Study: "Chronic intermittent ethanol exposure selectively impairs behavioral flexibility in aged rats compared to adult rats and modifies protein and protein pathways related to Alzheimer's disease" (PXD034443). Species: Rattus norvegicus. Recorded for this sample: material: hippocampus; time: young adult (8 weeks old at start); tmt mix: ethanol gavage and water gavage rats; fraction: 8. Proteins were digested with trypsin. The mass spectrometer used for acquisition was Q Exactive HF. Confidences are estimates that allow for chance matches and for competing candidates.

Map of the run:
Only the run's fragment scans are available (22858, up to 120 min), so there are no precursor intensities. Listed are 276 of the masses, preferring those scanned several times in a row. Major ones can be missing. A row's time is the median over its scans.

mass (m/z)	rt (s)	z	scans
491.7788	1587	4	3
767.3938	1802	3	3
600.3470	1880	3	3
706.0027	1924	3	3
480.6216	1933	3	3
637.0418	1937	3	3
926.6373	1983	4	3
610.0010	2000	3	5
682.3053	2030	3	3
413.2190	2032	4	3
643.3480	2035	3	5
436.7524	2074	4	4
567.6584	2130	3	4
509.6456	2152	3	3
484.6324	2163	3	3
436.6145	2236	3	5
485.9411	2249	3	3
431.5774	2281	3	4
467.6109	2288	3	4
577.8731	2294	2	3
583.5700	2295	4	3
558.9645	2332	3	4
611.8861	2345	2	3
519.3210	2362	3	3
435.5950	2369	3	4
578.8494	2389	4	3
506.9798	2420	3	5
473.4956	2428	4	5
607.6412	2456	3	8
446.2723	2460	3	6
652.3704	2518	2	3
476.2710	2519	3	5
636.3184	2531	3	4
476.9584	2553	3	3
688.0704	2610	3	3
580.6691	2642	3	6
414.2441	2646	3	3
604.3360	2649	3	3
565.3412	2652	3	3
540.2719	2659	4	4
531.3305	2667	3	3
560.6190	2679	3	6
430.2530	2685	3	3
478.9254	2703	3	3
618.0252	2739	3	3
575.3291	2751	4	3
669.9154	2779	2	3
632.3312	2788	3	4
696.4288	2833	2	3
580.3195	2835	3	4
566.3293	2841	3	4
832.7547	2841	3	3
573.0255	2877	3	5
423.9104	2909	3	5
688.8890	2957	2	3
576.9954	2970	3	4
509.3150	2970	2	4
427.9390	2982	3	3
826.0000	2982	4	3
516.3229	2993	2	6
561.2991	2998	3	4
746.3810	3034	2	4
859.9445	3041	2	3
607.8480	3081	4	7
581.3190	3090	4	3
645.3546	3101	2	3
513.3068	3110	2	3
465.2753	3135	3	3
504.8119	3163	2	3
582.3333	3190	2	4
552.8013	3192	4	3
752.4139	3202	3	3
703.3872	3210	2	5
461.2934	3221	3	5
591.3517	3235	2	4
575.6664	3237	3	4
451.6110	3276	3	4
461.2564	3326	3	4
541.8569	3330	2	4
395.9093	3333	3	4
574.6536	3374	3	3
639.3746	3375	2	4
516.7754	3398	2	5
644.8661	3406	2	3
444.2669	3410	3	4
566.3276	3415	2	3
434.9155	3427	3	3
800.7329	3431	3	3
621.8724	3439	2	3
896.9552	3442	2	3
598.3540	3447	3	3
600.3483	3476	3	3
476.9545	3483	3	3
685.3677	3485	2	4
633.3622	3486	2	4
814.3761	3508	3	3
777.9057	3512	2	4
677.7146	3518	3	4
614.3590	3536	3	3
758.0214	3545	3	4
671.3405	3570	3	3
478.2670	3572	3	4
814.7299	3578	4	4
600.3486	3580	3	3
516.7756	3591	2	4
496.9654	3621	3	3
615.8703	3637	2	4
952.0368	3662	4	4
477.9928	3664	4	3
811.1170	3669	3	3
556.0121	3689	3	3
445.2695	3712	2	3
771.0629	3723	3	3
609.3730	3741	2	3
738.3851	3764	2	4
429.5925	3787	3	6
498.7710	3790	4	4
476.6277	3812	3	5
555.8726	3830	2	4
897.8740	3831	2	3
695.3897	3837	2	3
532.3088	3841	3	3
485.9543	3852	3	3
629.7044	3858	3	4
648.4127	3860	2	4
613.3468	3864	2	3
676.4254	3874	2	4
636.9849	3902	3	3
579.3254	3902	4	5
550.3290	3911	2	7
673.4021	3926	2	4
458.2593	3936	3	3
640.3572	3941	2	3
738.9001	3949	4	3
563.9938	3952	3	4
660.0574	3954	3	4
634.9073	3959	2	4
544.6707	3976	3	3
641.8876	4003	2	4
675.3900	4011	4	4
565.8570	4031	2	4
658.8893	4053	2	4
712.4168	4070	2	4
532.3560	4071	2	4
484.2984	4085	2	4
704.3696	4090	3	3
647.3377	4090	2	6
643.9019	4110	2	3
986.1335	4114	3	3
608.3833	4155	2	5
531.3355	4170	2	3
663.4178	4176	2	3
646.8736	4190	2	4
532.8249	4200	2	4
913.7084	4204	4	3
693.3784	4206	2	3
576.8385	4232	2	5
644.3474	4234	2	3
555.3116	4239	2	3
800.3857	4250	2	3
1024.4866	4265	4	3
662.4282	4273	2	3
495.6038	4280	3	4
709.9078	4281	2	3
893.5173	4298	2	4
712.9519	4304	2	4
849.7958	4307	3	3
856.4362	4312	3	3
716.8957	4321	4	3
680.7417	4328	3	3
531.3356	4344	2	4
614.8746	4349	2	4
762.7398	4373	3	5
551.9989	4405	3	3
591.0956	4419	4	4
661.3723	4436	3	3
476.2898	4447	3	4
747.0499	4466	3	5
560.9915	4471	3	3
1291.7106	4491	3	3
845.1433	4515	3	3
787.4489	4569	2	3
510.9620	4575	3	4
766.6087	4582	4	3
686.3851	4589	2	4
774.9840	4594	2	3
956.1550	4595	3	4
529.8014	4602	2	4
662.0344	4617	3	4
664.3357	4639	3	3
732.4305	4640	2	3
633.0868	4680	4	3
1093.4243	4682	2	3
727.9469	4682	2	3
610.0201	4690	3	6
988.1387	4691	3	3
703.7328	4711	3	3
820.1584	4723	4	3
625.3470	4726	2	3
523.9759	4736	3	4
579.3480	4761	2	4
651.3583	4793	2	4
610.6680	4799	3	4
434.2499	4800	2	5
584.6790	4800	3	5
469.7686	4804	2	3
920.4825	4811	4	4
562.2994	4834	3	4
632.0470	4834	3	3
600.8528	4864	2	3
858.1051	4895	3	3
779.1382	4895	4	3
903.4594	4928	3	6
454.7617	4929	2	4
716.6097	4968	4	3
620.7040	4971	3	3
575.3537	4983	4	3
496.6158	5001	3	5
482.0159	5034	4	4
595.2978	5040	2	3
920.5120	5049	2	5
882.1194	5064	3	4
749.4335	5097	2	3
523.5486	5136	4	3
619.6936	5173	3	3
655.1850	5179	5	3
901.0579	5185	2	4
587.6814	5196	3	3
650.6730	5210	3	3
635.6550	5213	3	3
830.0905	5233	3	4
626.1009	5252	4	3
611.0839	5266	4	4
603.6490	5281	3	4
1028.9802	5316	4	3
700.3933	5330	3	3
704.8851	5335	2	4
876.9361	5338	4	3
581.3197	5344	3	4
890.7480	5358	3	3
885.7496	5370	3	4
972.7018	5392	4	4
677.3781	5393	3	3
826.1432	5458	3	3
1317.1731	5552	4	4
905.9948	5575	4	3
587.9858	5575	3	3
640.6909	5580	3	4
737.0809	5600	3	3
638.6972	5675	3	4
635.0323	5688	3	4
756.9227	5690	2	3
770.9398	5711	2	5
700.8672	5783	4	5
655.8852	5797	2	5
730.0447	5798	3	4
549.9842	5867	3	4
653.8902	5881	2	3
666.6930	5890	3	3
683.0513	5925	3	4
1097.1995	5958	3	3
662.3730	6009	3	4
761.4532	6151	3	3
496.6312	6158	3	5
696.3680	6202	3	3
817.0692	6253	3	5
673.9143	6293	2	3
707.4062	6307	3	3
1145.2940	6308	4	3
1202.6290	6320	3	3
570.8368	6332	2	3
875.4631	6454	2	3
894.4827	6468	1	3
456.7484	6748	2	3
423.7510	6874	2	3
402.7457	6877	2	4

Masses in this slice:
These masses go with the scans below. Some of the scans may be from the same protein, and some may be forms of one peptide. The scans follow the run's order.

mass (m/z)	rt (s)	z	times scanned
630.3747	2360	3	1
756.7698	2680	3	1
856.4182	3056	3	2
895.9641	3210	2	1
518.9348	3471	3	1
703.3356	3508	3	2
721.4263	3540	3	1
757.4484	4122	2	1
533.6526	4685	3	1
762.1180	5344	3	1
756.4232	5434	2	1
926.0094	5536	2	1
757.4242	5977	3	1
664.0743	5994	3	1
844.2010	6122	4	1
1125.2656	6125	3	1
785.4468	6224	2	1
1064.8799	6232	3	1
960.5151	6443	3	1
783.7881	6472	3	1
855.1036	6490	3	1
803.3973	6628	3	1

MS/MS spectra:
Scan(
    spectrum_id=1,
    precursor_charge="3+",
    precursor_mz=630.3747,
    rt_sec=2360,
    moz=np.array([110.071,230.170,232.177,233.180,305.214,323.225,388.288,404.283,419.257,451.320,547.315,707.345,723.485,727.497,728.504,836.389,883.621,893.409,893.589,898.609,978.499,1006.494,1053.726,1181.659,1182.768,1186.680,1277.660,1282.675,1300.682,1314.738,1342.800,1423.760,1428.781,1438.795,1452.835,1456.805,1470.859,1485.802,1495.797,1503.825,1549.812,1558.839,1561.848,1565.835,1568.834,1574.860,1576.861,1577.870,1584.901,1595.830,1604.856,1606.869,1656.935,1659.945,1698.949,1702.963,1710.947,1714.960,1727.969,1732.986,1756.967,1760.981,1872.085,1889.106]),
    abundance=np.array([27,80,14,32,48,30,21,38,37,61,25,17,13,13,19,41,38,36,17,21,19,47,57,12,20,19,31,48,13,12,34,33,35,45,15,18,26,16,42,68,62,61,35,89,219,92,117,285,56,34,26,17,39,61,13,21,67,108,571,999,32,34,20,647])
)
Best match: [+304.2071]-NQC[+57.0215]EGIK[+304.2071]K[+304.2071]
Match confidence: 0.90
Protein: Exportin-1 (Xpo1, Q80U96)
What each peak is: 305.21 -> tag ion, 419.26 -> b1, 451.32 -> y1, 547.32 -> b2, 707.35 -> b3, 836.39 -> b4, 883.62 -> y2, 893.41 -> b5, 978.50 -> a6, 1006.49 -> b6, 1053.73 -> y4, 1182.77 -> y5, 1342.80 -> y6, 1438.80 -> b7, 1452.84 -> y7-H2O, 1470.86 -> y7, 1889.11 -> precursor

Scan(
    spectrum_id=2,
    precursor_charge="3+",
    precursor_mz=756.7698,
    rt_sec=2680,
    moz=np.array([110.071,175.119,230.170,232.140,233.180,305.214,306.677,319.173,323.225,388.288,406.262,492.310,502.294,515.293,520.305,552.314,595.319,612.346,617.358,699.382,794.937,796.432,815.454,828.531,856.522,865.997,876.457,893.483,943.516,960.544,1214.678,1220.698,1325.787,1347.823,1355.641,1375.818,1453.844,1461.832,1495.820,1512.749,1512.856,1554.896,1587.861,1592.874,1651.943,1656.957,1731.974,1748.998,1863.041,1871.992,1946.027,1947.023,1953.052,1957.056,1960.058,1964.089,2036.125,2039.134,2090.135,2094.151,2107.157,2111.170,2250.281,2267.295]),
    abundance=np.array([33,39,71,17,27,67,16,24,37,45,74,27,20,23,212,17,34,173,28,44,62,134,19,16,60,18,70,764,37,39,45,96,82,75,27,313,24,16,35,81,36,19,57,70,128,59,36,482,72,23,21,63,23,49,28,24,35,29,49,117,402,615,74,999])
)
Best match: [+304.2071]-TNPPTQK[+304.2071]PPSPPVSGR
Match confidence: 0.99
Protein: Abl interactor 1 (Abi1, Q9QZM5)
What each peak is: 175.12 -> y1, 232.14 -> y2, 305.21 -> tag ion, 306.68 -> y6²⁺, 319.17 -> y3, 406.26 -> b1, 492.31 -> a2, 502.29 -> b2-H2O, 515.29 -> y5, 520.31 -> b2, 595.32 -> y6-NH3, 612.35 -> y6, 617.36 -> b3, 699.38 -> y7, 796.43 -> y8, 815.45 -> b5, 856.52 -> int(PPTQK[+304.2071]), 866.00 -> y14-H2O²⁺, 876.46 -> y9-NH3, 893.48 -> y9, 943.52 -> b6, 1325.79 -> y10, 1347.82 -> a7, 1375.82 -> b7, 1453.84 -> y11, 1554.90 -> y12, 1651.94 -> y13, 1656.96 -> b10, 1731.97 -> y14-NH3, 1749.00 -> y14, 1863.04 -> y15

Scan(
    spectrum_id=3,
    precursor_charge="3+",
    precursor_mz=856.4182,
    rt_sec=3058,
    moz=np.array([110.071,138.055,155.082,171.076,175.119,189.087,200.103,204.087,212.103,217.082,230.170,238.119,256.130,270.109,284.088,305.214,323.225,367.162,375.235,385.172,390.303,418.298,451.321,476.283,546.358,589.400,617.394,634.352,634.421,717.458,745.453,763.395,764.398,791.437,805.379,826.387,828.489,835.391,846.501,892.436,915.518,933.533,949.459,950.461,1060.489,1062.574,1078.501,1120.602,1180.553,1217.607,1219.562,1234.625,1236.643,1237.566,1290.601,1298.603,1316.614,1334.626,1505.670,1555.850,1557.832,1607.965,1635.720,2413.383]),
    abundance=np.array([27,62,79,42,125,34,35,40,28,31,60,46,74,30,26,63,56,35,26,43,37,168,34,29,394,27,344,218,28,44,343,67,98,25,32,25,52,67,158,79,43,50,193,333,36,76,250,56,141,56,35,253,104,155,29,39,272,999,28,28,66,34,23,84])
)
Best match: [+304.2071]-LQAQTSEGDPGTEGEEGTTTVR
Match confidence: 0.99
Protein: RNA methyltransferase (Mepce, G3V656)
What each peak is: 155.08 -> int(PG), 171.08 -> int(TS-H2O), 175.12 -> y1, 189.09 -> int(TS), 200.10 -> int(QA), 217.08 -> int(SE), 238.12 -> int(PGT-H2O), 256.13 -> int(PGT), 270.11 -> int(GDP), 305.21 -> tag ion, 375.24 -> y3, 385.17 -> int(PGTE), 390.30 -> a1, 418.30 -> b1, 476.28 -> y4, 546.36 -> b2, 589.40 -> a3, 617.39 -> b3, 634.35 -> y6, 717.46 -> a4, 745.45 -> b4, 763.40 -> y7, 828.49 -> b5-H2O, 846.50 -> b5, 892.44 -> y8, 915.52 -> b6-H2O, 933.53 -> b6, 949.46 -> y9, 1060.49 -> y10-H2O, 1062.57 -> b7, 1078.50 -> y10, 1217.61 -> b9-NH3, 1234.63 -> b9, 1505.67 -> y15

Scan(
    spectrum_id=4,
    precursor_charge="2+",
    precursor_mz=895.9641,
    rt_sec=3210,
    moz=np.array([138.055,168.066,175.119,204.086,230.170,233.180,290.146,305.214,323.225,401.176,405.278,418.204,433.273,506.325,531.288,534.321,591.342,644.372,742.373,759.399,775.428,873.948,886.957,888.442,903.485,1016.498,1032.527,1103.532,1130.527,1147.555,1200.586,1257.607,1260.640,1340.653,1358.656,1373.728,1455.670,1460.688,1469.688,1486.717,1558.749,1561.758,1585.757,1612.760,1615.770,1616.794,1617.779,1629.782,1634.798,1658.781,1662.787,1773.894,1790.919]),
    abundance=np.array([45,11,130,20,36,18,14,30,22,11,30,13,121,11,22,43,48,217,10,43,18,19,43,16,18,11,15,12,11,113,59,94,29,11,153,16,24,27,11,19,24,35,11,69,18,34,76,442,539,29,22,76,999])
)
Best match: [+304.2071]-QTGPSQEDILQDR
Match confidence: 0.99
Protein: 5-azacytidine-induced protein 2 (Azi2, Q4KMA0)
What each peak is: 175.12 -> y1, 290.15 -> y2, 305.21 -> tag ion, 401.18 -> y3-NH3, 405.28 -> a1, 418.20 -> y3, 433.27 -> b1, 506.33 -> a2, 531.29 -> y4, 534.32 -> b2, 591.34 -> b3, 644.37 -> y5, 742.37 -> y6-NH3, 759.40 -> y6, 775.43 -> b5, 886.96 -> precursor-H2O²⁺, 888.44 -> y7, 903.49 -> b6, 1016.50 -> y8, 1032.53 -> b7, 1103.53 -> y9, 1130.53 -> b8-NH3, 1147.56 -> b8, 1200.59 -> y10, 1257.61 -> y11, 1260.64 -> b9, 1340.65 -> y12-H2O, 1358.66 -> y12, 1373.73 -> b10, 1616.79 -> b12, 1790.92 -> precursor

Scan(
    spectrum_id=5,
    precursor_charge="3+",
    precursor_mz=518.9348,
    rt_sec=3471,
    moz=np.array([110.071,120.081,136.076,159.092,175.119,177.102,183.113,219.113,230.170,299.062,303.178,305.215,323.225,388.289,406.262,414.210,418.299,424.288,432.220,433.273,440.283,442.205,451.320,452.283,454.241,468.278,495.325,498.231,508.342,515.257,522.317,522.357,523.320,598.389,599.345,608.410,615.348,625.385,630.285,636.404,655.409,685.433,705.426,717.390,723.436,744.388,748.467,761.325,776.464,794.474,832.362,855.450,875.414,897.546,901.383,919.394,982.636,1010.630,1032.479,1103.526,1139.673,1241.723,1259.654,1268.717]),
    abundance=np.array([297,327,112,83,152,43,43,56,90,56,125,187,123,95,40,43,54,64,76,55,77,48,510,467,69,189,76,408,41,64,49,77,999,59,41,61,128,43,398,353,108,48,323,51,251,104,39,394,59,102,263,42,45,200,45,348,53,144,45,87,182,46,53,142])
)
Best match: [+304.2071]-LAFSAVC[+57.0215]PDDR
Match confidence: 0.98
Protein: Regulator of G-protein signaling 12 (Rgs12, O08774)
What each peak is: 120.08 -> immonium F, 175.12 -> y1, 305.22 -> tag ion, 418.30 -> b1, 608.41 -> a3, 636.40 -> b3, 705.43 -> b4-H2O, 723.44 -> b4, 761.33 -> y6, 776.46 -> b5-H2O, 794.47 -> b5, 832.36 -> y7, 901.38 -> y8-H2O, 919.39 -> y8

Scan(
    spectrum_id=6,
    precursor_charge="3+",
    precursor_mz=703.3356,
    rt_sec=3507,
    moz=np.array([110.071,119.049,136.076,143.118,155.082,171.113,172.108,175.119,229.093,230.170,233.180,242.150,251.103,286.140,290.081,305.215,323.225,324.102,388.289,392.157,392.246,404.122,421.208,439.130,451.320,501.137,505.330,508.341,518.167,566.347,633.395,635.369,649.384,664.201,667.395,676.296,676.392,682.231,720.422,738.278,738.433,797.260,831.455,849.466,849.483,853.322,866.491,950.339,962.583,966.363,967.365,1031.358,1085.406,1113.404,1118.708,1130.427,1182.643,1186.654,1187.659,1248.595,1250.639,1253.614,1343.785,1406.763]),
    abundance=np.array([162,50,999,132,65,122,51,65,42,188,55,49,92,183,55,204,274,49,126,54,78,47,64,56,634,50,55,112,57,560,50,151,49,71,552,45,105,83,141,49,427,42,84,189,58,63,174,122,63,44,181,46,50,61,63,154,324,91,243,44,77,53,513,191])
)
Best match: VADYC[+57.0215]ENNYIQATDK[+304.2071]
Match confidence: 0.99
Protein: Abl interactor 1 (Abi1, Q9QZM5)
What each peak is: 136.08 -> immonium Y, 143.12 -> a2, 171.11 -> b2, 229.09 -> int(NN), 242.15 -> int(IQ), 286.14 -> b3, 290.08 -> int(C[+57.0215]E), 305.22 -> tag ion, 324.10 -> int(YC[+57.0215]), 392.16 -> int(NNY), 404.12 -> int(C[+57.0215]EN), 439.13 -> int(DYC[+57.0215]), 451.32 -> y1, 518.17 -> int(C[+57.0215]ENN), 566.35 -> y2, 649.38 -> y3-H2O, 667.40 -> y3, 720.42 -> y4-H2O, 738.28 -> b6, 738.43 -> y4, 849.47 -> y5-NH3, 866.49 -> y5, 966.36 -> b8

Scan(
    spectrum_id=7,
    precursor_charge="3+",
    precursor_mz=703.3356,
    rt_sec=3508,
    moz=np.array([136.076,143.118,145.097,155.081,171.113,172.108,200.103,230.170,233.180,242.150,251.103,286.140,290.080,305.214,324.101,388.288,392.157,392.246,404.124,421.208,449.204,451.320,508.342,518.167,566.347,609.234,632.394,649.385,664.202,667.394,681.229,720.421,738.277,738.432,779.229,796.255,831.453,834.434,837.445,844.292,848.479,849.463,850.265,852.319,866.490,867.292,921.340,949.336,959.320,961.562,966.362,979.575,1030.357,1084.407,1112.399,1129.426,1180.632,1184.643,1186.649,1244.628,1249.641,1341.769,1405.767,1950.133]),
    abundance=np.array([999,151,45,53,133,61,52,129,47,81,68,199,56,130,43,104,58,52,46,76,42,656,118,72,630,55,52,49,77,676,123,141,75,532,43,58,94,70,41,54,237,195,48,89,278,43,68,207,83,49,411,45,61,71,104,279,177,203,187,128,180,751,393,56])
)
Same precursor as scan 6 and at about the same time. Recurring here: that scan's b3, b6, b8, y1, y2, y3, y4 and y5.
Best match: VADYC[+57.0215]ENNYIQATDK[+304.2071]
Match confidence: 0.99
Protein: Abl interactor 1 (Abi1, Q9QZM5)
What each peak is: 136.08 -> immonium Y, 143.12 -> a2, 171.11 -> b2, 172.11 -> int(QA-CO), 200.10 -> int(QA), 242.15 -> int(IQ), 286.14 -> b3, 290.08 -> int(C[+57.0215]E), 305.21 -> tag ion, 324.10 -> int(YC[+57.0215]), 392.16 -> int(NNY), 404.12 -> int(C[+57.0215]EN), 421.21 -> a4, 449.20 -> b4, 451.32 -> y1, 518.17 -> int(C[+57.0215]ENN), 566.35 -> y2, 609.23 -> b5, 649.39 -> y3-H2O, 667.39 -> y3, 720.42 -> y4-H2O, 738.28 -> b6, 738.43 -> y4, 848.48 -> y5-H2O, 849.46 -> y5-NH3, 852.32 -> b7, 866.49 -> y5, 949.34 -> b8-NH3, 961.56 -> y6-H2O, 966.36 -> b8, 979.58 -> y6, 1112.40 -> b9-NH3, 1129.43 -> b9

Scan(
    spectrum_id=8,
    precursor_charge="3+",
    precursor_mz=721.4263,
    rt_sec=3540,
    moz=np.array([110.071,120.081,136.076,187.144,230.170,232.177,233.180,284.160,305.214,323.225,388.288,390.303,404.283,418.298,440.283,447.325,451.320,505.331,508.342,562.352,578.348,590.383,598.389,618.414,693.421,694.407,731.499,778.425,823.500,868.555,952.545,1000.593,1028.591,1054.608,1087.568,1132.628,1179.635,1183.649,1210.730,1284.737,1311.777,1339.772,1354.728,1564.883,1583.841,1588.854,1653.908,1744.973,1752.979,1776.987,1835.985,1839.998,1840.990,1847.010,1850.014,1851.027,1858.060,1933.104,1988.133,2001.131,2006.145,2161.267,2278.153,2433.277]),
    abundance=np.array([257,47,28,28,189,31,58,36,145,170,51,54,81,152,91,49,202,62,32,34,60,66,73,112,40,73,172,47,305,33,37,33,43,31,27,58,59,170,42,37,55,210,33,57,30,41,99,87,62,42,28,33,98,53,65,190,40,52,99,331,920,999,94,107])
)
Best match: [+304.2071]-ISGSEK[+304.2071]EPQFK[+304.2071]
Match confidence: 0.99
Protein: CCZ1 homolog, vacuolar protein trafficking and biogenesis associated (Ccz1, A0A0G2JUB1)
What each peak is: 120.08 -> immonium F, 305.21 -> tag ion, 390.30 -> a1, 418.30 -> b1, 451.32 -> y1, 505.33 -> b2, 562.35 -> b3, 598.39 -> y2, 778.43 -> b5, 823.50 -> y4, 952.55 -> y5, 1210.73 -> b6, 1311.78 -> a7, 1339.77 -> b7, 1564.88 -> b9, 1744.97 -> y10
Apparently also in the isolation window: [+304.2071]-TVLIHC[+57.0215]PNNINEK[+304.2071] (3+), giving 618.41 -> b3, 694.41 -> y3, 731.50 -> b4, 868.56 -> b5, 1028.59 -> b6, 1132.63 -> y7

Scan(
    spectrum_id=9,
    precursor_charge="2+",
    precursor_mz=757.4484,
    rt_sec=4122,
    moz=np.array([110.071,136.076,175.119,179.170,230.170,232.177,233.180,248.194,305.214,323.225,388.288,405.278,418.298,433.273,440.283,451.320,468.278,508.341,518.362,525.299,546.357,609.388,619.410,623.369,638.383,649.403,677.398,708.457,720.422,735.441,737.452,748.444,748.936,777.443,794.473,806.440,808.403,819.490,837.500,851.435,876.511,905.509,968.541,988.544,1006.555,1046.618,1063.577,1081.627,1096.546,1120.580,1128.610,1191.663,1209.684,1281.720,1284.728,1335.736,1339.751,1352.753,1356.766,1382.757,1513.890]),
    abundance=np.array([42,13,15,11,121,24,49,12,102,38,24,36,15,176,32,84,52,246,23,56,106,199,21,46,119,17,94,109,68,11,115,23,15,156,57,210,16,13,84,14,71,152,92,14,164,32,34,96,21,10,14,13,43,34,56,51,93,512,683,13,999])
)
Best match: [+304.2071]-QLMEVTGK[+304.2071]
Match confidence: 0.99
Protein: Ubiquitin-associated protein 2 (Ubap2, A0A0G2JYI7)
What each peak is: 305.21 -> tag ion, 405.28 -> a1, 433.27 -> b1, 451.32 -> y1, 508.34 -> y2, 518.36 -> a2, 546.36 -> b2, 609.39 -> y3, 649.40 -> a3, 677.40 -> b3, 708.46 -> y4, 748.44 -> precursor-H2O²⁺, 748.94 -> precursor-NH3²⁺, 806.44 -> b4, 819.49 -> y5-H2O, 837.50 -> y5, 905.51 -> b5, 968.54 -> y6, 988.54 -> b6-H2O, 1006.56 -> b6, 1063.58 -> b7, 1081.63 -> y7, 1513.89 -> precursor

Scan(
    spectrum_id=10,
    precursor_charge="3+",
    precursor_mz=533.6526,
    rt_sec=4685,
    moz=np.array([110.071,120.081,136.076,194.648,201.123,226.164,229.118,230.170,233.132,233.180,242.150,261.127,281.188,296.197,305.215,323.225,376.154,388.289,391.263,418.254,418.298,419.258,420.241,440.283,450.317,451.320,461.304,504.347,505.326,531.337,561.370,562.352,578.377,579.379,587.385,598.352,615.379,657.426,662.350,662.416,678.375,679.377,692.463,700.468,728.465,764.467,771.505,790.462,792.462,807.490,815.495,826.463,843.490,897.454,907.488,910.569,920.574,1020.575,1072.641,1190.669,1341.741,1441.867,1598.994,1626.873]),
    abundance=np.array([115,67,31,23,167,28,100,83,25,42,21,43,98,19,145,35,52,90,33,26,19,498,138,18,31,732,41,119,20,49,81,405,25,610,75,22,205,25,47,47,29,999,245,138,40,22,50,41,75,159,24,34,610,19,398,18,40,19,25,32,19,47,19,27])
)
Best match: [+304.2071]-NLM[+15.9949]IDIQK[+304.2071]
Match confidence: 0.99
Protein: Cell adhesion molecule 1 (Cadm1, Q6AYP5)
What each peak is: 201.12 -> int(ID-CO), 226.16 -> y1²⁺, 229.12 -> int(ID), 233.13 -> int(LM[+15.9949]-CO), 242.15 -> int(IQ), 261.13 -> int(LM[+15.9949]), 305.22 -> tag ion, 376.15 -> int(M[+15.9949]ID), 391.26 -> a1, 419.26 -> b1, 451.32 -> y1, 504.35 -> a2, 561.37 -> y2-H2O, 562.35 -> y2-NH3, 579.38 -> y2, 615.38 -> b3-CH4SO, 662.35 -> b3-NH3, 679.38 -> b3, 692.46 -> y3, 728.47 -> b4-CH4SO, 764.47 -> a4, 790.46 -> y4-NH3, 792.46 -> b4, 807.49 -> y4, 843.49 -> b5-CH4SO, 907.49 -> b5, 920.57 -> y5, 1020.58 -> b6

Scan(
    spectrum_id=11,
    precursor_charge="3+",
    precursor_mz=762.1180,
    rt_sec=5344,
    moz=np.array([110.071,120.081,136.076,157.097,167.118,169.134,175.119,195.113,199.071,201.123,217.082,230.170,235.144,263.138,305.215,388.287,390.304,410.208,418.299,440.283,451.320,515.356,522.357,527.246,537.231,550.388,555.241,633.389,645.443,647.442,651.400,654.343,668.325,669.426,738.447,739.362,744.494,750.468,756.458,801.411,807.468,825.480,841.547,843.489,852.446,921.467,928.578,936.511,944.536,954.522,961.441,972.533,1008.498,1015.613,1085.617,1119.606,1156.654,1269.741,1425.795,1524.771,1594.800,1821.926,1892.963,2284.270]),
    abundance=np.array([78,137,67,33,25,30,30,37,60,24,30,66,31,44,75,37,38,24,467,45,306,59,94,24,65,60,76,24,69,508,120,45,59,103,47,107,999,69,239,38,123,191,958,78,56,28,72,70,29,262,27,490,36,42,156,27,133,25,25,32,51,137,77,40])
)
Best match: [+304.2071]-LPPGSSELALSSPPPVK[+304.2071]
Match confidence: 0.99
Protein: Regulator of G-protein signaling 12 (Rgs12, O08774)
What each peak is: 167.12 -> int(PP-CO), 195.11 -> int(PP), 199.07 -> int(SE-H2O), 201.12 -> int(LS), 217.08 -> int(SE), 305.22 -> tag ion, 390.30 -> a1, 418.30 -> b1, 451.32 -> y1, 515.36 -> b2, 550.39 -> y2, 555.24 -> int(PPGSSE), 647.44 -> y3, 669.43 -> b4, 738.45 -> b5-H2O, 744.49 -> y4, 756.46 -> b5, 825.48 -> b6-H2O, 841.55 -> y5, 843.49 -> b6, 928.58 -> y6, 944.54 -> a7, 954.52 -> b7-H2O, 972.53 -> b7, 1015.61 -> y7, 1085.62 -> b8, 1156.65 -> b9, 1269.74 -> b10, 1425.80 -> b12-H2O

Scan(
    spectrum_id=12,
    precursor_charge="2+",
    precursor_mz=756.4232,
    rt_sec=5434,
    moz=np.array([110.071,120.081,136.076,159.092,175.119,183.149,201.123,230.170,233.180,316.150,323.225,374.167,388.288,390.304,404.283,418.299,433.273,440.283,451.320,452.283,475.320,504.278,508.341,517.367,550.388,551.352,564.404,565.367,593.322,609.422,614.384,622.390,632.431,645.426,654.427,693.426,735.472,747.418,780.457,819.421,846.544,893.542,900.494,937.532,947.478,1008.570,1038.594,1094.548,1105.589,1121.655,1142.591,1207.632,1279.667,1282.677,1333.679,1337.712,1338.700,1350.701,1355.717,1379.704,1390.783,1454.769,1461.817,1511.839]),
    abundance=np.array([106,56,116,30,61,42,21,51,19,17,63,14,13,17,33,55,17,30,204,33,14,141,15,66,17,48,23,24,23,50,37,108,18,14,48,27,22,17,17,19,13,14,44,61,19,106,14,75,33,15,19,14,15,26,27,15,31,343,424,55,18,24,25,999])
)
Best match: [+304.2071]-LFQSLDISER
Match confidence: 0.99
Protein: TBC1 domain containing kinase (Tbck, A0ABK0M685)
What each peak is: 120.08 -> immonium F, 175.12 -> y1, 374.17 -> y3-NH3, 390.30 -> a1, 418.30 -> b1, 504.28 -> y4, 565.37 -> b2, 693.43 -> b3, 747.42 -> precursor-H2O²⁺, 780.46 -> b4, 819.42 -> y7, 893.54 -> b5, 947.48 -> y8, 1008.57 -> b6, 1094.55 -> y9, 1121.66 -> b7, 1511.84 -> precursor

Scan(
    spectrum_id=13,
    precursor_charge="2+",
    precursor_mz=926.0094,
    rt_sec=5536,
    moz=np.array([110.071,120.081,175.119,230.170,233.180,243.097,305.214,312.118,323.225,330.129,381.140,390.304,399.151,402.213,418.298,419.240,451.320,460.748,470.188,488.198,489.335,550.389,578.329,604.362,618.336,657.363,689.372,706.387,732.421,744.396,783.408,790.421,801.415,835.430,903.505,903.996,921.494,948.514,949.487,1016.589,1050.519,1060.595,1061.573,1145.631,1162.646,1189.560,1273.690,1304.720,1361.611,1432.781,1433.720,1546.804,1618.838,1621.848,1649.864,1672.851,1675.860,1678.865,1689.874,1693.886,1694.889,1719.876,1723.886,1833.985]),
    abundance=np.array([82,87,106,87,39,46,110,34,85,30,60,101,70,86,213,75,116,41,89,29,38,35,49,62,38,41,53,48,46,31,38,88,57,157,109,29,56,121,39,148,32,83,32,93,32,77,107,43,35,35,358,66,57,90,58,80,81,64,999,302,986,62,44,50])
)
Best match: [+304.2071]-IC[+57.0215]QEIITAAQPFR
Match confidence: 0.99
Protein: Threonine--tRNA ligase, mitochondrial (Tars2, Q68FW7)
What each peak is: 120.08 -> immonium F, 175.12 -> y1, 305.21 -> tag ion, 390.30 -> a1, 402.21 -> y3-NH3, 418.30 -> b1, 419.24 -> y3, 578.33 -> b2, 618.34 -> y5, 689.37 -> y6, 706.39 -> b3, 790.42 -> y7, 835.43 -> b4, 903.51 -> y8, 948.51 -> b5, 1016.59 -> y9, 1145.63 -> y10, 1162.65 -> b7, 1273.69 -> y11, 1304.72 -> b9, 1432.78 -> b10, 1433.72 -> y12
Apparently also in the isolation window: [+304.2071]-TNHSGFLFGFGDGGGGPTQTMLDR (3+), giving 657.36 -> b3, 744.40 -> b4, 801.42 -> b5, 1061.57 -> b7, 1189.56 -> y12, 1361.61 -> y14

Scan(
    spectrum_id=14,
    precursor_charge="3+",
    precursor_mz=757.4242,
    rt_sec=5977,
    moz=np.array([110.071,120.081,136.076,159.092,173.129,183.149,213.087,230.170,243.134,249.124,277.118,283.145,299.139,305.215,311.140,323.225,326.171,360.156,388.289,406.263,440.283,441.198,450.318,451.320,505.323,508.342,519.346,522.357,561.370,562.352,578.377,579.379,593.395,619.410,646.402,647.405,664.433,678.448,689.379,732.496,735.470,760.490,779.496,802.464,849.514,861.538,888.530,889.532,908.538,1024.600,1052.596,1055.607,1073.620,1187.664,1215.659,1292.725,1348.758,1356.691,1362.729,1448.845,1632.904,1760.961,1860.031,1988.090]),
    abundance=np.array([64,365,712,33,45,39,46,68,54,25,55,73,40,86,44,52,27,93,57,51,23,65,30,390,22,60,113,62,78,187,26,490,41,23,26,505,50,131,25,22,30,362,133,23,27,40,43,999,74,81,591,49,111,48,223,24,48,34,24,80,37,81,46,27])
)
Best match: [+304.2071]-TLQIEYYFETVQK[+304.2071]
Match confidence: 0.99
Protein: Copine-1 (Cpne1, D4A1R8)
What each peak is: 120.08 -> immonium F, 136.08 -> immonium Y, 243.13 -> int(IE), 249.12 -> int(FE-CO), 277.12 -> int(FE), 283.15 -> int(YF-CO), 305.22 -> tag ion, 311.14 -> int(YF), 406.26 -> b1, 451.32 -> y1, 519.35 -> b2, 561.37 -> y2-H2O, 562.35 -> y2-NH3, 579.38 -> y2, 619.41 -> a3, 647.41 -> b3, 678.45 -> y3, 732.50 -> a4, 760.49 -> b4, 779.50 -> y4, 861.54 -> a5, 889.53 -> b5, 908.54 -> y5, 1024.60 -> a6, 1052.60 -> b6, 1055.61 -> y6, 1187.66 -> a7, 1215.66 -> b7, 1362.73 -> b8

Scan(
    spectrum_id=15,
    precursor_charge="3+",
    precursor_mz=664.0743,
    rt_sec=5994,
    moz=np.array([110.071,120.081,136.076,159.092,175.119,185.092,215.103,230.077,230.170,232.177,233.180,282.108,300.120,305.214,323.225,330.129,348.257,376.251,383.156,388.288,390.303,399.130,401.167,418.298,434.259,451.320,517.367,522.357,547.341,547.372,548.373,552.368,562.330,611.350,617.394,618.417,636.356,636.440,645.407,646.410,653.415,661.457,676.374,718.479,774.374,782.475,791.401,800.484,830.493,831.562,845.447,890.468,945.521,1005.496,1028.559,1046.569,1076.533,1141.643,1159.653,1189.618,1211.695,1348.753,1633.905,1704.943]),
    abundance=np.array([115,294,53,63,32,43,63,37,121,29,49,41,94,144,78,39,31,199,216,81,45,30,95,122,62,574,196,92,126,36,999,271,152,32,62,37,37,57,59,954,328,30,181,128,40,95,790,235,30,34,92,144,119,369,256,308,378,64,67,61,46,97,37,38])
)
Best match: [+304.2071]-ELVPSDTLLGLPK[+304.2071]
Match confidence: 0.99
Protein: Rho guanine nucleotide exchange factor 1 (Arhgef1, Q9Z1I6)
What each peak is: 282.11 -> int(PSD-H2O), 300.12 -> int(PSD), 305.21 -> tag ion, 401.17 -> int(PSDT), 434.26 -> b1, 451.32 -> y1, 547.34 -> b2, 548.37 -> y2, 618.42 -> a3, 646.41 -> b3, 661.46 -> y3, 718.48 -> y4, 830.49 -> b5, 831.56 -> y5, 945.52 -> b6, 1028.56 -> b7-H2O, 1046.57 -> b7, 1141.64 -> b8-H2O, 1159.65 -> b8
Apparently also in the isolation window: [+304.2071]-AWNDVDALFTTK[+304.2071] (3+), giving 552.37 -> y2, 562.33 -> b2, 653.42 -> y3, 676.37 -> b3, 791.40 -> b4, 800.48 -> y4, 890.47 -> b5, 1005.50 -> b6, 1076.53 -> b7, 1189.62 -> b8

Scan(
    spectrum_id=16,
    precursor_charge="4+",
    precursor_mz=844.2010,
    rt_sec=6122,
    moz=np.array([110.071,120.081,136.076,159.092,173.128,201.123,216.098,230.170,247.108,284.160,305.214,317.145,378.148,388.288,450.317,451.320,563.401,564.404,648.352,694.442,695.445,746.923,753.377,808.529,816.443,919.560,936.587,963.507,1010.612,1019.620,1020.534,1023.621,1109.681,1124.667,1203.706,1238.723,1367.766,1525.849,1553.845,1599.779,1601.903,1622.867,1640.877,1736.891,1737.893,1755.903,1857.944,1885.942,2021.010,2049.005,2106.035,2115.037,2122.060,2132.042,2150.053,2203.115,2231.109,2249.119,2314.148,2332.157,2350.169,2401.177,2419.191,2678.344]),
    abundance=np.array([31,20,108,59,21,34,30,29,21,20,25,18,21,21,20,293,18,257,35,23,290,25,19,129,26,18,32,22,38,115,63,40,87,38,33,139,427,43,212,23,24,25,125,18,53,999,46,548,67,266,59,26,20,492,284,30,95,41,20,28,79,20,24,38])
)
Best match: [+304.2071]-GK[+304.2071]SEVEEWSDMYTVTSQLMLK[+304.2071]
Match confidence: 0.99
Protein: Cell adhesion molecule 1 (Cadm1, Q6AYP5)
What each peak is: 136.08 -> immonium Y, 159.09 -> immonium W, 173.13 -> int(TV-CO), 201.12 -> int(TV), 216.10 -> int(SQ), 305.21 -> tag ion, 317.15 -> int(TSQ), 451.32 -> y1, 564.40 -> y2, 695.45 -> y3, 808.53 -> y4, 919.56 -> y5-NH3, 936.59 -> y5, 1010.61 -> b4, 1023.62 -> y6, 1109.68 -> b5, 1124.67 -> y7, 1238.72 -> b6, 1367.77 -> b7, 1525.85 -> a8, 1553.85 -> b8, 1622.87 -> b9-H2O, 1640.88 -> b9, 1737.89 -> b10-H2O, 1755.90 -> b10
Apparently also in the isolation window: [+304.2071]-EDVPAFGPPLPSPPVFQK[+304.2071] (3+), giving 648.35 -> b3, 816.44 -> b5, 963.51 -> b6, 1019.62 -> y6, 1020.53 -> b7, 1203.71 -> y8

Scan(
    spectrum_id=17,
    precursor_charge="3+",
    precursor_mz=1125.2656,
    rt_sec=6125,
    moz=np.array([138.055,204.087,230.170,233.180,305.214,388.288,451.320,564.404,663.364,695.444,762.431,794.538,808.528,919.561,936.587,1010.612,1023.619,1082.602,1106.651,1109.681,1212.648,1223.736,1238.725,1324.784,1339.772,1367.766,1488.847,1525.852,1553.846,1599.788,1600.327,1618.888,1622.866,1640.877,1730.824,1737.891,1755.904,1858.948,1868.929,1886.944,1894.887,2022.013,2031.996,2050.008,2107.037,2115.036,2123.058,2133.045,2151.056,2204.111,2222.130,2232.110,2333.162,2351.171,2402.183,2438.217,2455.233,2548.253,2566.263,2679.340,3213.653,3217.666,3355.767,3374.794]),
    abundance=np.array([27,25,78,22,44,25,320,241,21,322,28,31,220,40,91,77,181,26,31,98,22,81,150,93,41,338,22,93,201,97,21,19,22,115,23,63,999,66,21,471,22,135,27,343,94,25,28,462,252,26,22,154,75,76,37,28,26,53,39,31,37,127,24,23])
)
Same neutral mass as scan 16, at another charge and at about the same time. The peaks in common include scan 16's b9, b10, y1, y2, y3, y4, y5 and y6.
Best match: [+304.2071]-GK[+304.2071]SEVEEWSDMYTVTSQLMLK[+304.2071]
Match confidence: 0.99
Protein: Cell adhesion molecule 1 (Cadm1, Q6AYP5)
What each peak is: 305.21 -> tag ion, 451.32 -> y1, 564.40 -> y2, 695.44 -> y3, 794.54 -> b2, 808.53 -> y4, 919.56 -> y5-NH3, 936.59 -> y5, 1010.61 -> b4, 1023.62 -> y6, 1106.65 -> y7-H2O, 1109.68 -> b5, 1223.74 -> y8, 1238.73 -> b6, 1324.78 -> y9, 1339.77 -> a7, 1367.77 -> b7, 1525.85 -> a8, 1553.85 -> b8, 1618.89 -> y11, 1622.87 -> b9-H2O, 1640.88 -> b9, 1737.89 -> b10-H2O, 1755.90 -> b10, 1858.95 -> a11, 1868.93 -> b11-H2O, 1886.94 -> b11, 2022.01 -> a12, 2032.00 -> b12-H2O, 2050.01 -> b12, 2123.06 -> a13, 2133.05 -> b13-H2O, 2151.06 -> b13, 2232.11 -> b14-H2O, 2333.16 -> b15-H2O, 2351.17 -> b15, 2438.22 -> b16, 2548.25 -> b17-H2O, 2566.26 -> b17, 2679.34 -> b18

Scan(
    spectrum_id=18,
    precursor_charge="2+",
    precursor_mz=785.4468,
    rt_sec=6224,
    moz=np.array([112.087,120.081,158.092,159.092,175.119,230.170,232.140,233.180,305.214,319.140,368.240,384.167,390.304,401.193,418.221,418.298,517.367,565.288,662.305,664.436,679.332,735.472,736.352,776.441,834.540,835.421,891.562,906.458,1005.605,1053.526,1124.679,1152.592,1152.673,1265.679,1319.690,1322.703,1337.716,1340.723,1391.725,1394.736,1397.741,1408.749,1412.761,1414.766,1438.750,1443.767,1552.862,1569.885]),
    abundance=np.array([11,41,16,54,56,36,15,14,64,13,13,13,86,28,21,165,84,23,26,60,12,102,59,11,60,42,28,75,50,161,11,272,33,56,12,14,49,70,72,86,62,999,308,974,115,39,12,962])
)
Best match: [+304.2071]-IVFAVGNFWGR
Match confidence: 0.99
Protein: Ornithine aminotransferase, mitochondrial (Oat, P04182)
What each peak is: 112.09 -> immonium R-NH3, 120.08 -> immonium F, 158.09 -> y1-NH3, 159.09 -> immonium W, 175.12 -> y1, 232.14 -> y2, 305.21 -> tag ion, 319.14 -> int(GNF), 390.30 -> a1, 401.19 -> y3-NH3, 418.22 -> y3, 418.30 -> b1, 517.37 -> b2, 565.29 -> y4, 662.31 -> y5-NH3, 664.44 -> b3, 679.33 -> y5, 735.47 -> b4, 736.35 -> y6, 776.44 -> precursor-H2O²⁺, 834.54 -> b5, 835.42 -> y7, 891.56 -> b6, 906.46 -> y8, 1005.61 -> b7, 1053.53 -> y9, 1124.68 -> a8, 1152.59 -> y10, 1152.67 -> b8, 1569.89 -> precursor

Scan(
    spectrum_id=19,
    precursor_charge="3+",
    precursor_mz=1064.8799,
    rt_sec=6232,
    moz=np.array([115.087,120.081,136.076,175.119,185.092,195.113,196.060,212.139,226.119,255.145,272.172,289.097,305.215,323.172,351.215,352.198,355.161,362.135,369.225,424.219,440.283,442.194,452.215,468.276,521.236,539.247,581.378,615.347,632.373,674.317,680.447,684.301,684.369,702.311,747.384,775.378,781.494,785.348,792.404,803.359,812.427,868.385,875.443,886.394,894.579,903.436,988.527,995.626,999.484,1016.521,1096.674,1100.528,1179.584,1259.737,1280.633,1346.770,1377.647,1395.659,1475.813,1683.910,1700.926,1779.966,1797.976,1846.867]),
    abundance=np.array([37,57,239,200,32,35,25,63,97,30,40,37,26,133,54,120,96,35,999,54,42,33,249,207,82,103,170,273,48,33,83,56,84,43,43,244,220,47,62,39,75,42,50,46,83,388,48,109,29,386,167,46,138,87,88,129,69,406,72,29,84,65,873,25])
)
Best match: [+304.2071]-YFC[+57.0215]QLYTDPPQESYTTITVLVPPR
Match confidence: 0.99
Protein: Cell adhesion molecule 1 (Cadm1, Q6AYP5)
What each peak is: 120.08 -> immonium F, 136.08 -> immonium Y, 175.12 -> y1, 195.11 -> int(PP), 226.12 -> int(PQ), 255.15 -> y2-NH3, 272.17 -> y2, 289.10 -> int(C[+57.0215]Q), 305.22 -> tag ion, 323.17 -> int(PPQ), 351.22 -> y3-H2O, 352.20 -> y3-NH3, 355.16 -> int(PQE), 369.23 -> y3, 440.28 -> a1, 442.19 -> int(PQES), 452.22 -> int(PPQE), 468.28 -> b1, 539.25 -> int(PPQES), 581.38 -> y5, 615.35 -> b2, 680.45 -> y6, 702.31 -> int(PPQESY), 747.38 -> a3, 775.38 -> b3, 781.49 -> y7, 875.44 -> a4, 894.58 -> y8, 903.44 -> b4, 988.53 -> a5, 995.63 -> y9, 1016.52 -> b5, 1096.67 -> y10, 1179.58 -> b6, 1259.74 -> y11, 1280.63 -> b7, 1346.77 -> y12, 1377.65 -> b8-H2O, 1395.66 -> b8, 1475.81 -> y13, 1683.91 -> y15-NH3, 1700.93 -> y15, 1779.97 -> y16-H2O, 1797.98 -> y16, 1846.87 -> b12

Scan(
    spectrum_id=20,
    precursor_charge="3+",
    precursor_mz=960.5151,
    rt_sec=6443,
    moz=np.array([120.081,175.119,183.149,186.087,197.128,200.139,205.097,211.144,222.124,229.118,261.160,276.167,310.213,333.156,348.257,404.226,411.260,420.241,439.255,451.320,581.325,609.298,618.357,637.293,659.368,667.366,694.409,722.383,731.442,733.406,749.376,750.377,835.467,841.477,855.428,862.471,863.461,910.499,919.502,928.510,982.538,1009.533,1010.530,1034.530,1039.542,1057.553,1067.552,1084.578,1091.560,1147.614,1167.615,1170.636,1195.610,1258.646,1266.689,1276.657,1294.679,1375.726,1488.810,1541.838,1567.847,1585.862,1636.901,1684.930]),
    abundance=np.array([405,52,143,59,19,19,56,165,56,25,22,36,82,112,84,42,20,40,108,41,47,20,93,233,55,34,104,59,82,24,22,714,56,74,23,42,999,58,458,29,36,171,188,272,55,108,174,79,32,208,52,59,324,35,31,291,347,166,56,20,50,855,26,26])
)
Best match: [+304.2071]-DGC[+57.0215]LLFGQVPLVEIDGMLLTQTR
Match confidence: 0.99
Protein: Glutathione S-transferase alpha-4 (Gsta4, P14942)
What each peak is: 120.08 -> immonium F, 175.12 -> y1, 183.15 -> int(PL-CO), 186.09 -> int(GQ), 197.13 -> int(VP), 205.10 -> int(FG), 211.14 -> int(PL), 229.12 -> int(VE), 261.16 -> int(LF), 276.17 -> y2, 310.21 -> int(VPL), 333.16 -> int(FGQ), 404.23 -> y3, 420.24 -> b1, 439.26 -> int(PLVE), 609.30 -> a3, 618.36 -> y5, 637.29 -> b3, 667.37 -> int(PLVEID), 722.38 -> a4, 731.44 -> y6, 750.38 -> b4, 835.47 -> a5, 863.46 -> b5, 919.50 -> y8, 982.54 -> a6, 1010.53 -> b6, 1034.53 -> y9, 1067.55 -> b7, 1147.61 -> y10, 1167.62 -> a8, 1195.61 -> b8, 1258.65 -> y11-H2O, 1266.69 -> a9, 1276.66 -> y11, 1294.68 -> b9, 1375.73 -> y12, 1488.81 -> y13, 1567.85 -> y14-H2O, 1585.86 -> y14, 1684.93 -> y15

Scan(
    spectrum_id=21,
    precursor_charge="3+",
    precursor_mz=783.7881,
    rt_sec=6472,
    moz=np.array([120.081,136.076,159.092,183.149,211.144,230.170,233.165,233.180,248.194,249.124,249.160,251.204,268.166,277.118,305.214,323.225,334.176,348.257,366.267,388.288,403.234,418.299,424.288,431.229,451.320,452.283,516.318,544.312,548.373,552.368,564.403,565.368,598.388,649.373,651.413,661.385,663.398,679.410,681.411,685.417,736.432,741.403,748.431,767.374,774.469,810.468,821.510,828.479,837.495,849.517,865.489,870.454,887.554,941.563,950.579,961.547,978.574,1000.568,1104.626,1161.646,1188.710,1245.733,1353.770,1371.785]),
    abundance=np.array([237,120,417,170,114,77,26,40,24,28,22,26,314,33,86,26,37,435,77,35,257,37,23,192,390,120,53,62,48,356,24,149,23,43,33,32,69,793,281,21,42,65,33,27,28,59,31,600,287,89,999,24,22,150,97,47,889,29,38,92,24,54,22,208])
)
Best match: [+304.2071]-FLNWIPLGYIFETK[+304.2071]
Match confidence: 0.99
Protein: Exportin-1 (Xpo1, Q80U96)
What each peak is: 120.08 -> immonium F, 136.08 -> immonium Y, 159.09 -> immonium W, 183.15 -> int(IP-CO), 211.14 -> int(IP), 249.12 -> int(FE-CO), 268.17 -> int(PLG), 277.12 -> int(FE), 305.21 -> tag ion, 334.18 -> int(LGY), 424.29 -> a1, 431.23 -> int(PLGY), 451.32 -> y1, 452.28 -> b1, 544.31 -> int(PLGYI), 552.37 -> y2, 565.37 -> b2, 651.41 -> a3, 663.40 -> y3-H2O, 679.41 -> b3, 681.41 -> y3, 810.47 -> y4-H2O, 828.48 -> y4, 837.50 -> a4, 865.49 -> b4, 941.56 -> y5, 950.58 -> a5, 961.55 -> b5-NH3, 978.57 -> b5, 1104.63 -> y6, 1161.65 -> y7, 1188.71 -> b7, 1245.73 -> b8, 1353.77 -> y9-H2O, 1371.79 -> y9

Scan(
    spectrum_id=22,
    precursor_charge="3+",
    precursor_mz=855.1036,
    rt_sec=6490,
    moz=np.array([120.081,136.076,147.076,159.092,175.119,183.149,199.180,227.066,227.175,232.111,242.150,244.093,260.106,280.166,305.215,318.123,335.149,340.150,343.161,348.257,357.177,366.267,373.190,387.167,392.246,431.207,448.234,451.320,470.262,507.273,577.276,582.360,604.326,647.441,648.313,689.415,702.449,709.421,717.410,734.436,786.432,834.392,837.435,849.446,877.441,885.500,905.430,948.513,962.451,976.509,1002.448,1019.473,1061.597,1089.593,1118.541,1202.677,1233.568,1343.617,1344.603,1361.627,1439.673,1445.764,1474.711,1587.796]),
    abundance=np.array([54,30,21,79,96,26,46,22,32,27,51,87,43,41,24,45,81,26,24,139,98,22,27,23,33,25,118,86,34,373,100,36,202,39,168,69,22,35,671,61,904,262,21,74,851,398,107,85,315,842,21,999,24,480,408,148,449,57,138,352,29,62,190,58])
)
Best match: [+304.2071]-SDPLC[+57.0215]VLLQDVGGAWAELC[+57.0215]R
Match confidence: 0.99
Protein: Copine-1 (Cpne1, D4A1R8)
What each peak is: 159.09 -> immonium W, 175.12 -> y1, 199.18 -> int(LL-CO), 227.18 -> int(LL), 232.11 -> int(C[+57.0215]V-CO), 242.15 -> int(LQ), 244.09 -> int(QD), 260.11 -> int(C[+57.0215]V), 305.22 -> tag ion, 318.12 -> y2-NH3, 335.15 -> y2, 343.16 -> int(QDV), 357.18 -> int(LQD), 373.19 -> int(LC[+57.0215]V), 387.17 -> int(WAE), 392.25 -> b1, 431.21 -> y3-NH3, 448.23 -> y3, 470.26 -> int(LLQD), 507.27 -> b2, 577.28 -> y4, 604.33 -> b3, 648.31 -> y5, 689.42 -> a4, 717.41 -> b4, 834.39 -> y6, 849.45 -> a5, 877.44 -> b5, 905.43 -> y7, 948.51 -> a6, 962.45 -> y8, 976.51 -> b6, 1002.45 -> y9-NH3, 1019.47 -> y9, 1061.60 -> a7, 1089.59 -> b7, 1118.54 -> y10, 1202.68 -> b8, 1233.57 -> y11, 1343.62 -> y12-H2O, 1344.60 -> y12-NH3, 1361.63 -> y12, 1445.76 -> b10, 1474.71 -> y13, 1587.80 -> y14

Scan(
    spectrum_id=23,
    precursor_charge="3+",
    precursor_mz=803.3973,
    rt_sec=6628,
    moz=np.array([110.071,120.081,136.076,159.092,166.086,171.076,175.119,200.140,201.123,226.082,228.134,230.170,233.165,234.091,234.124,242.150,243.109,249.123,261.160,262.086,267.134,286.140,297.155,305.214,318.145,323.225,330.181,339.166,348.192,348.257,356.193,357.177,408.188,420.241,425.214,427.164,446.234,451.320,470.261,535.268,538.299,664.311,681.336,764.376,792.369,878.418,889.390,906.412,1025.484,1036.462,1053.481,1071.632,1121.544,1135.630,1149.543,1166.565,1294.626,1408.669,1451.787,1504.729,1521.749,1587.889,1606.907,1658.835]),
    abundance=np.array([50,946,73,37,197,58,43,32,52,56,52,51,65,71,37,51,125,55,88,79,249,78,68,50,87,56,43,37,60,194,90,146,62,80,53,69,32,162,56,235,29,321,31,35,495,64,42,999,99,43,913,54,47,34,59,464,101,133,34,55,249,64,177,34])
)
Best match: [+304.2071]-DDEQNFIQNLSLFLC[+57.0215]TF
Match confidence: 0.99
Protein: Exportin-1 (Xpo1, Q80U96)
What each peak is: 120.08 -> immonium F, 166.09 -> y1, 200.14 -> int(NL-CO), 201.12 -> int(LS), 228.13 -> int(NL), 233.17 -> int(FI-CO), 234.09 -> int(C[+57.0215]T-CO), 242.15 -> int(IQ), 243.11 -> int(QN), 249.12 -> y2-H2O, 261.16 -> int(FI), 262.09 -> int(C[+57.0215]T), 267.13 -> y2, 305.21 -> tag ion, 330.18 -> int(SLF-H2O), 348.19 -> int(SLF), 356.19 -> int(IQN), 420.24 -> b1, 427.16 -> y3, 535.27 -> b2, 664.31 -> b3, 764.38 -> a4, 792.37 -> b4, 878.42 -> a5, 889.39 -> b5-NH3, 906.41 -> b5, 1025.48 -> a6, 1036.46 -> b6-NH3, 1053.48 -> b6, 1149.54 -> b7-NH3, 1166.57 -> b7, 1294.63 -> b8, 1408.67 -> b9, 1504.73 -> b10-NH3, 1521.75 -> b10

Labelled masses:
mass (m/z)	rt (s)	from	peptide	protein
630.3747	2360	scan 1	[+304.2071]-NQC[+57.0215]EGIK[+304.2071]K[+304.2071]	Xpo1
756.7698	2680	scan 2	[+304.2071]-TNPPTQK[+304.2071]PPSPPVSGR	Abi1
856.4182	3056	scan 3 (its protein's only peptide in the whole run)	[+304.2071]-LQAQTSEGDPGTEGEEGTTTVR	Mepce (rests on one peptide)
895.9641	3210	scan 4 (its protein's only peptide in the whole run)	[+304.2071]-QTGPSQEDILQDR	Azi2 (rests on one peptide)
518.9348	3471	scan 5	[+304.2071]-LAFSAVC[+57.0215]PDDR	Rgs12
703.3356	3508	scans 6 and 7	VADYC[+57.0215]ENNYIQATDK[+304.2071]	Abi1
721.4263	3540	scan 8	[+304.2071]-ISGSEK[+304.2071]EPQFK[+304.2071]	Ccz1
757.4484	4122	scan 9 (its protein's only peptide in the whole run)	[+304.2071]-QLMEVTGK[+304.2071]	Ubap2 (rests on one peptide)
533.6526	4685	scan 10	[+304.2071]-NLM[+15.9949]IDIQK[+304.2071]	Cadm1
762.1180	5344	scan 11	[+304.2071]-LPPGSSELALSSPPPVK[+304.2071]	Rgs12
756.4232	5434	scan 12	[+304.2071]-LFQSLDISER	Tbck
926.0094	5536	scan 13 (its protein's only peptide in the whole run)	[+304.2071]-IC[+57.0215]QEIITAAQPFR	Tars2 (rests on one peptide)
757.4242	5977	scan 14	[+304.2071]-TLQIEYYFETVQK[+304.2071]	Cpne1
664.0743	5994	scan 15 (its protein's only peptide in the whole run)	[+304.2071]-ELVPSDTLLGLPK[+304.2071]	Arhgef1 (rests on one peptide)
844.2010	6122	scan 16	[+304.2071]-GK[+304.2071]SEVEEWSDMYTVTSQLMLK[+304.2071]	Cadm1
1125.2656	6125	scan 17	[+304.2071]-GK[+304.2071]SEVEEWSDMYTVTSQLMLK[+304.2071]	Cadm1
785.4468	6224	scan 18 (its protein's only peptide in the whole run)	[+304.2071]-IVFAVGNFWGR	Oat (rests on one peptide)
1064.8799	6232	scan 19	[+304.2071]-YFC[+57.0215]QLYTDPPQESYTTITVLVPPR	Cadm1
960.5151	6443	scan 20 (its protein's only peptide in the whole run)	[+304.2071]-DGC[+57.0215]LLFGQVPLVEIDGMLLTQTR	Gsta4 (rests on one peptide)
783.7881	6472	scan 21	[+304.2071]-FLNWIPLGYIFETK[+304.2071]	Xpo1
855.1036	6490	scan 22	[+304.2071]-SDPLC[+57.0215]VLLQDVGGAWAELC[+57.0215]R	Cpne1
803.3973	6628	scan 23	[+304.2071]-DDEQNFIQNLSLFLC[+57.0215]TF	Xpo1

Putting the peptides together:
- Scans 1, 21 and 23: 3 peptides of Exportin-1 (Xpo1, Q80U96). These scans cover residues 97-104, 232-245 and 313-329 of its 1071 residues.
- Scans 2, 6 and 7: 2 peptides of Abl interactor 1 (Abi1, Q9QZM5). These scans cover residues 29-43 and 169-184 of its 476 residues.
- Scans 5 and 11: 2 peptides of Regulator of G-protein signaling 12 (Rgs12, O08774). These scans cover residues 298-308 and 1222-1238 of its 1387 residues.
- Scans 10, 16, 17 and 19: 3 peptides of Cell adhesion molecule 1 (Cadm1, Q6AYP5). These scans cover residues 125-156 and 191-211 of its 476 residues.
- Scans 14 and 22: 2 peptides of Copine-1 (Cpne1, D4A1R8). These scans cover residues 26-45 and 60-72 of its 536 residues.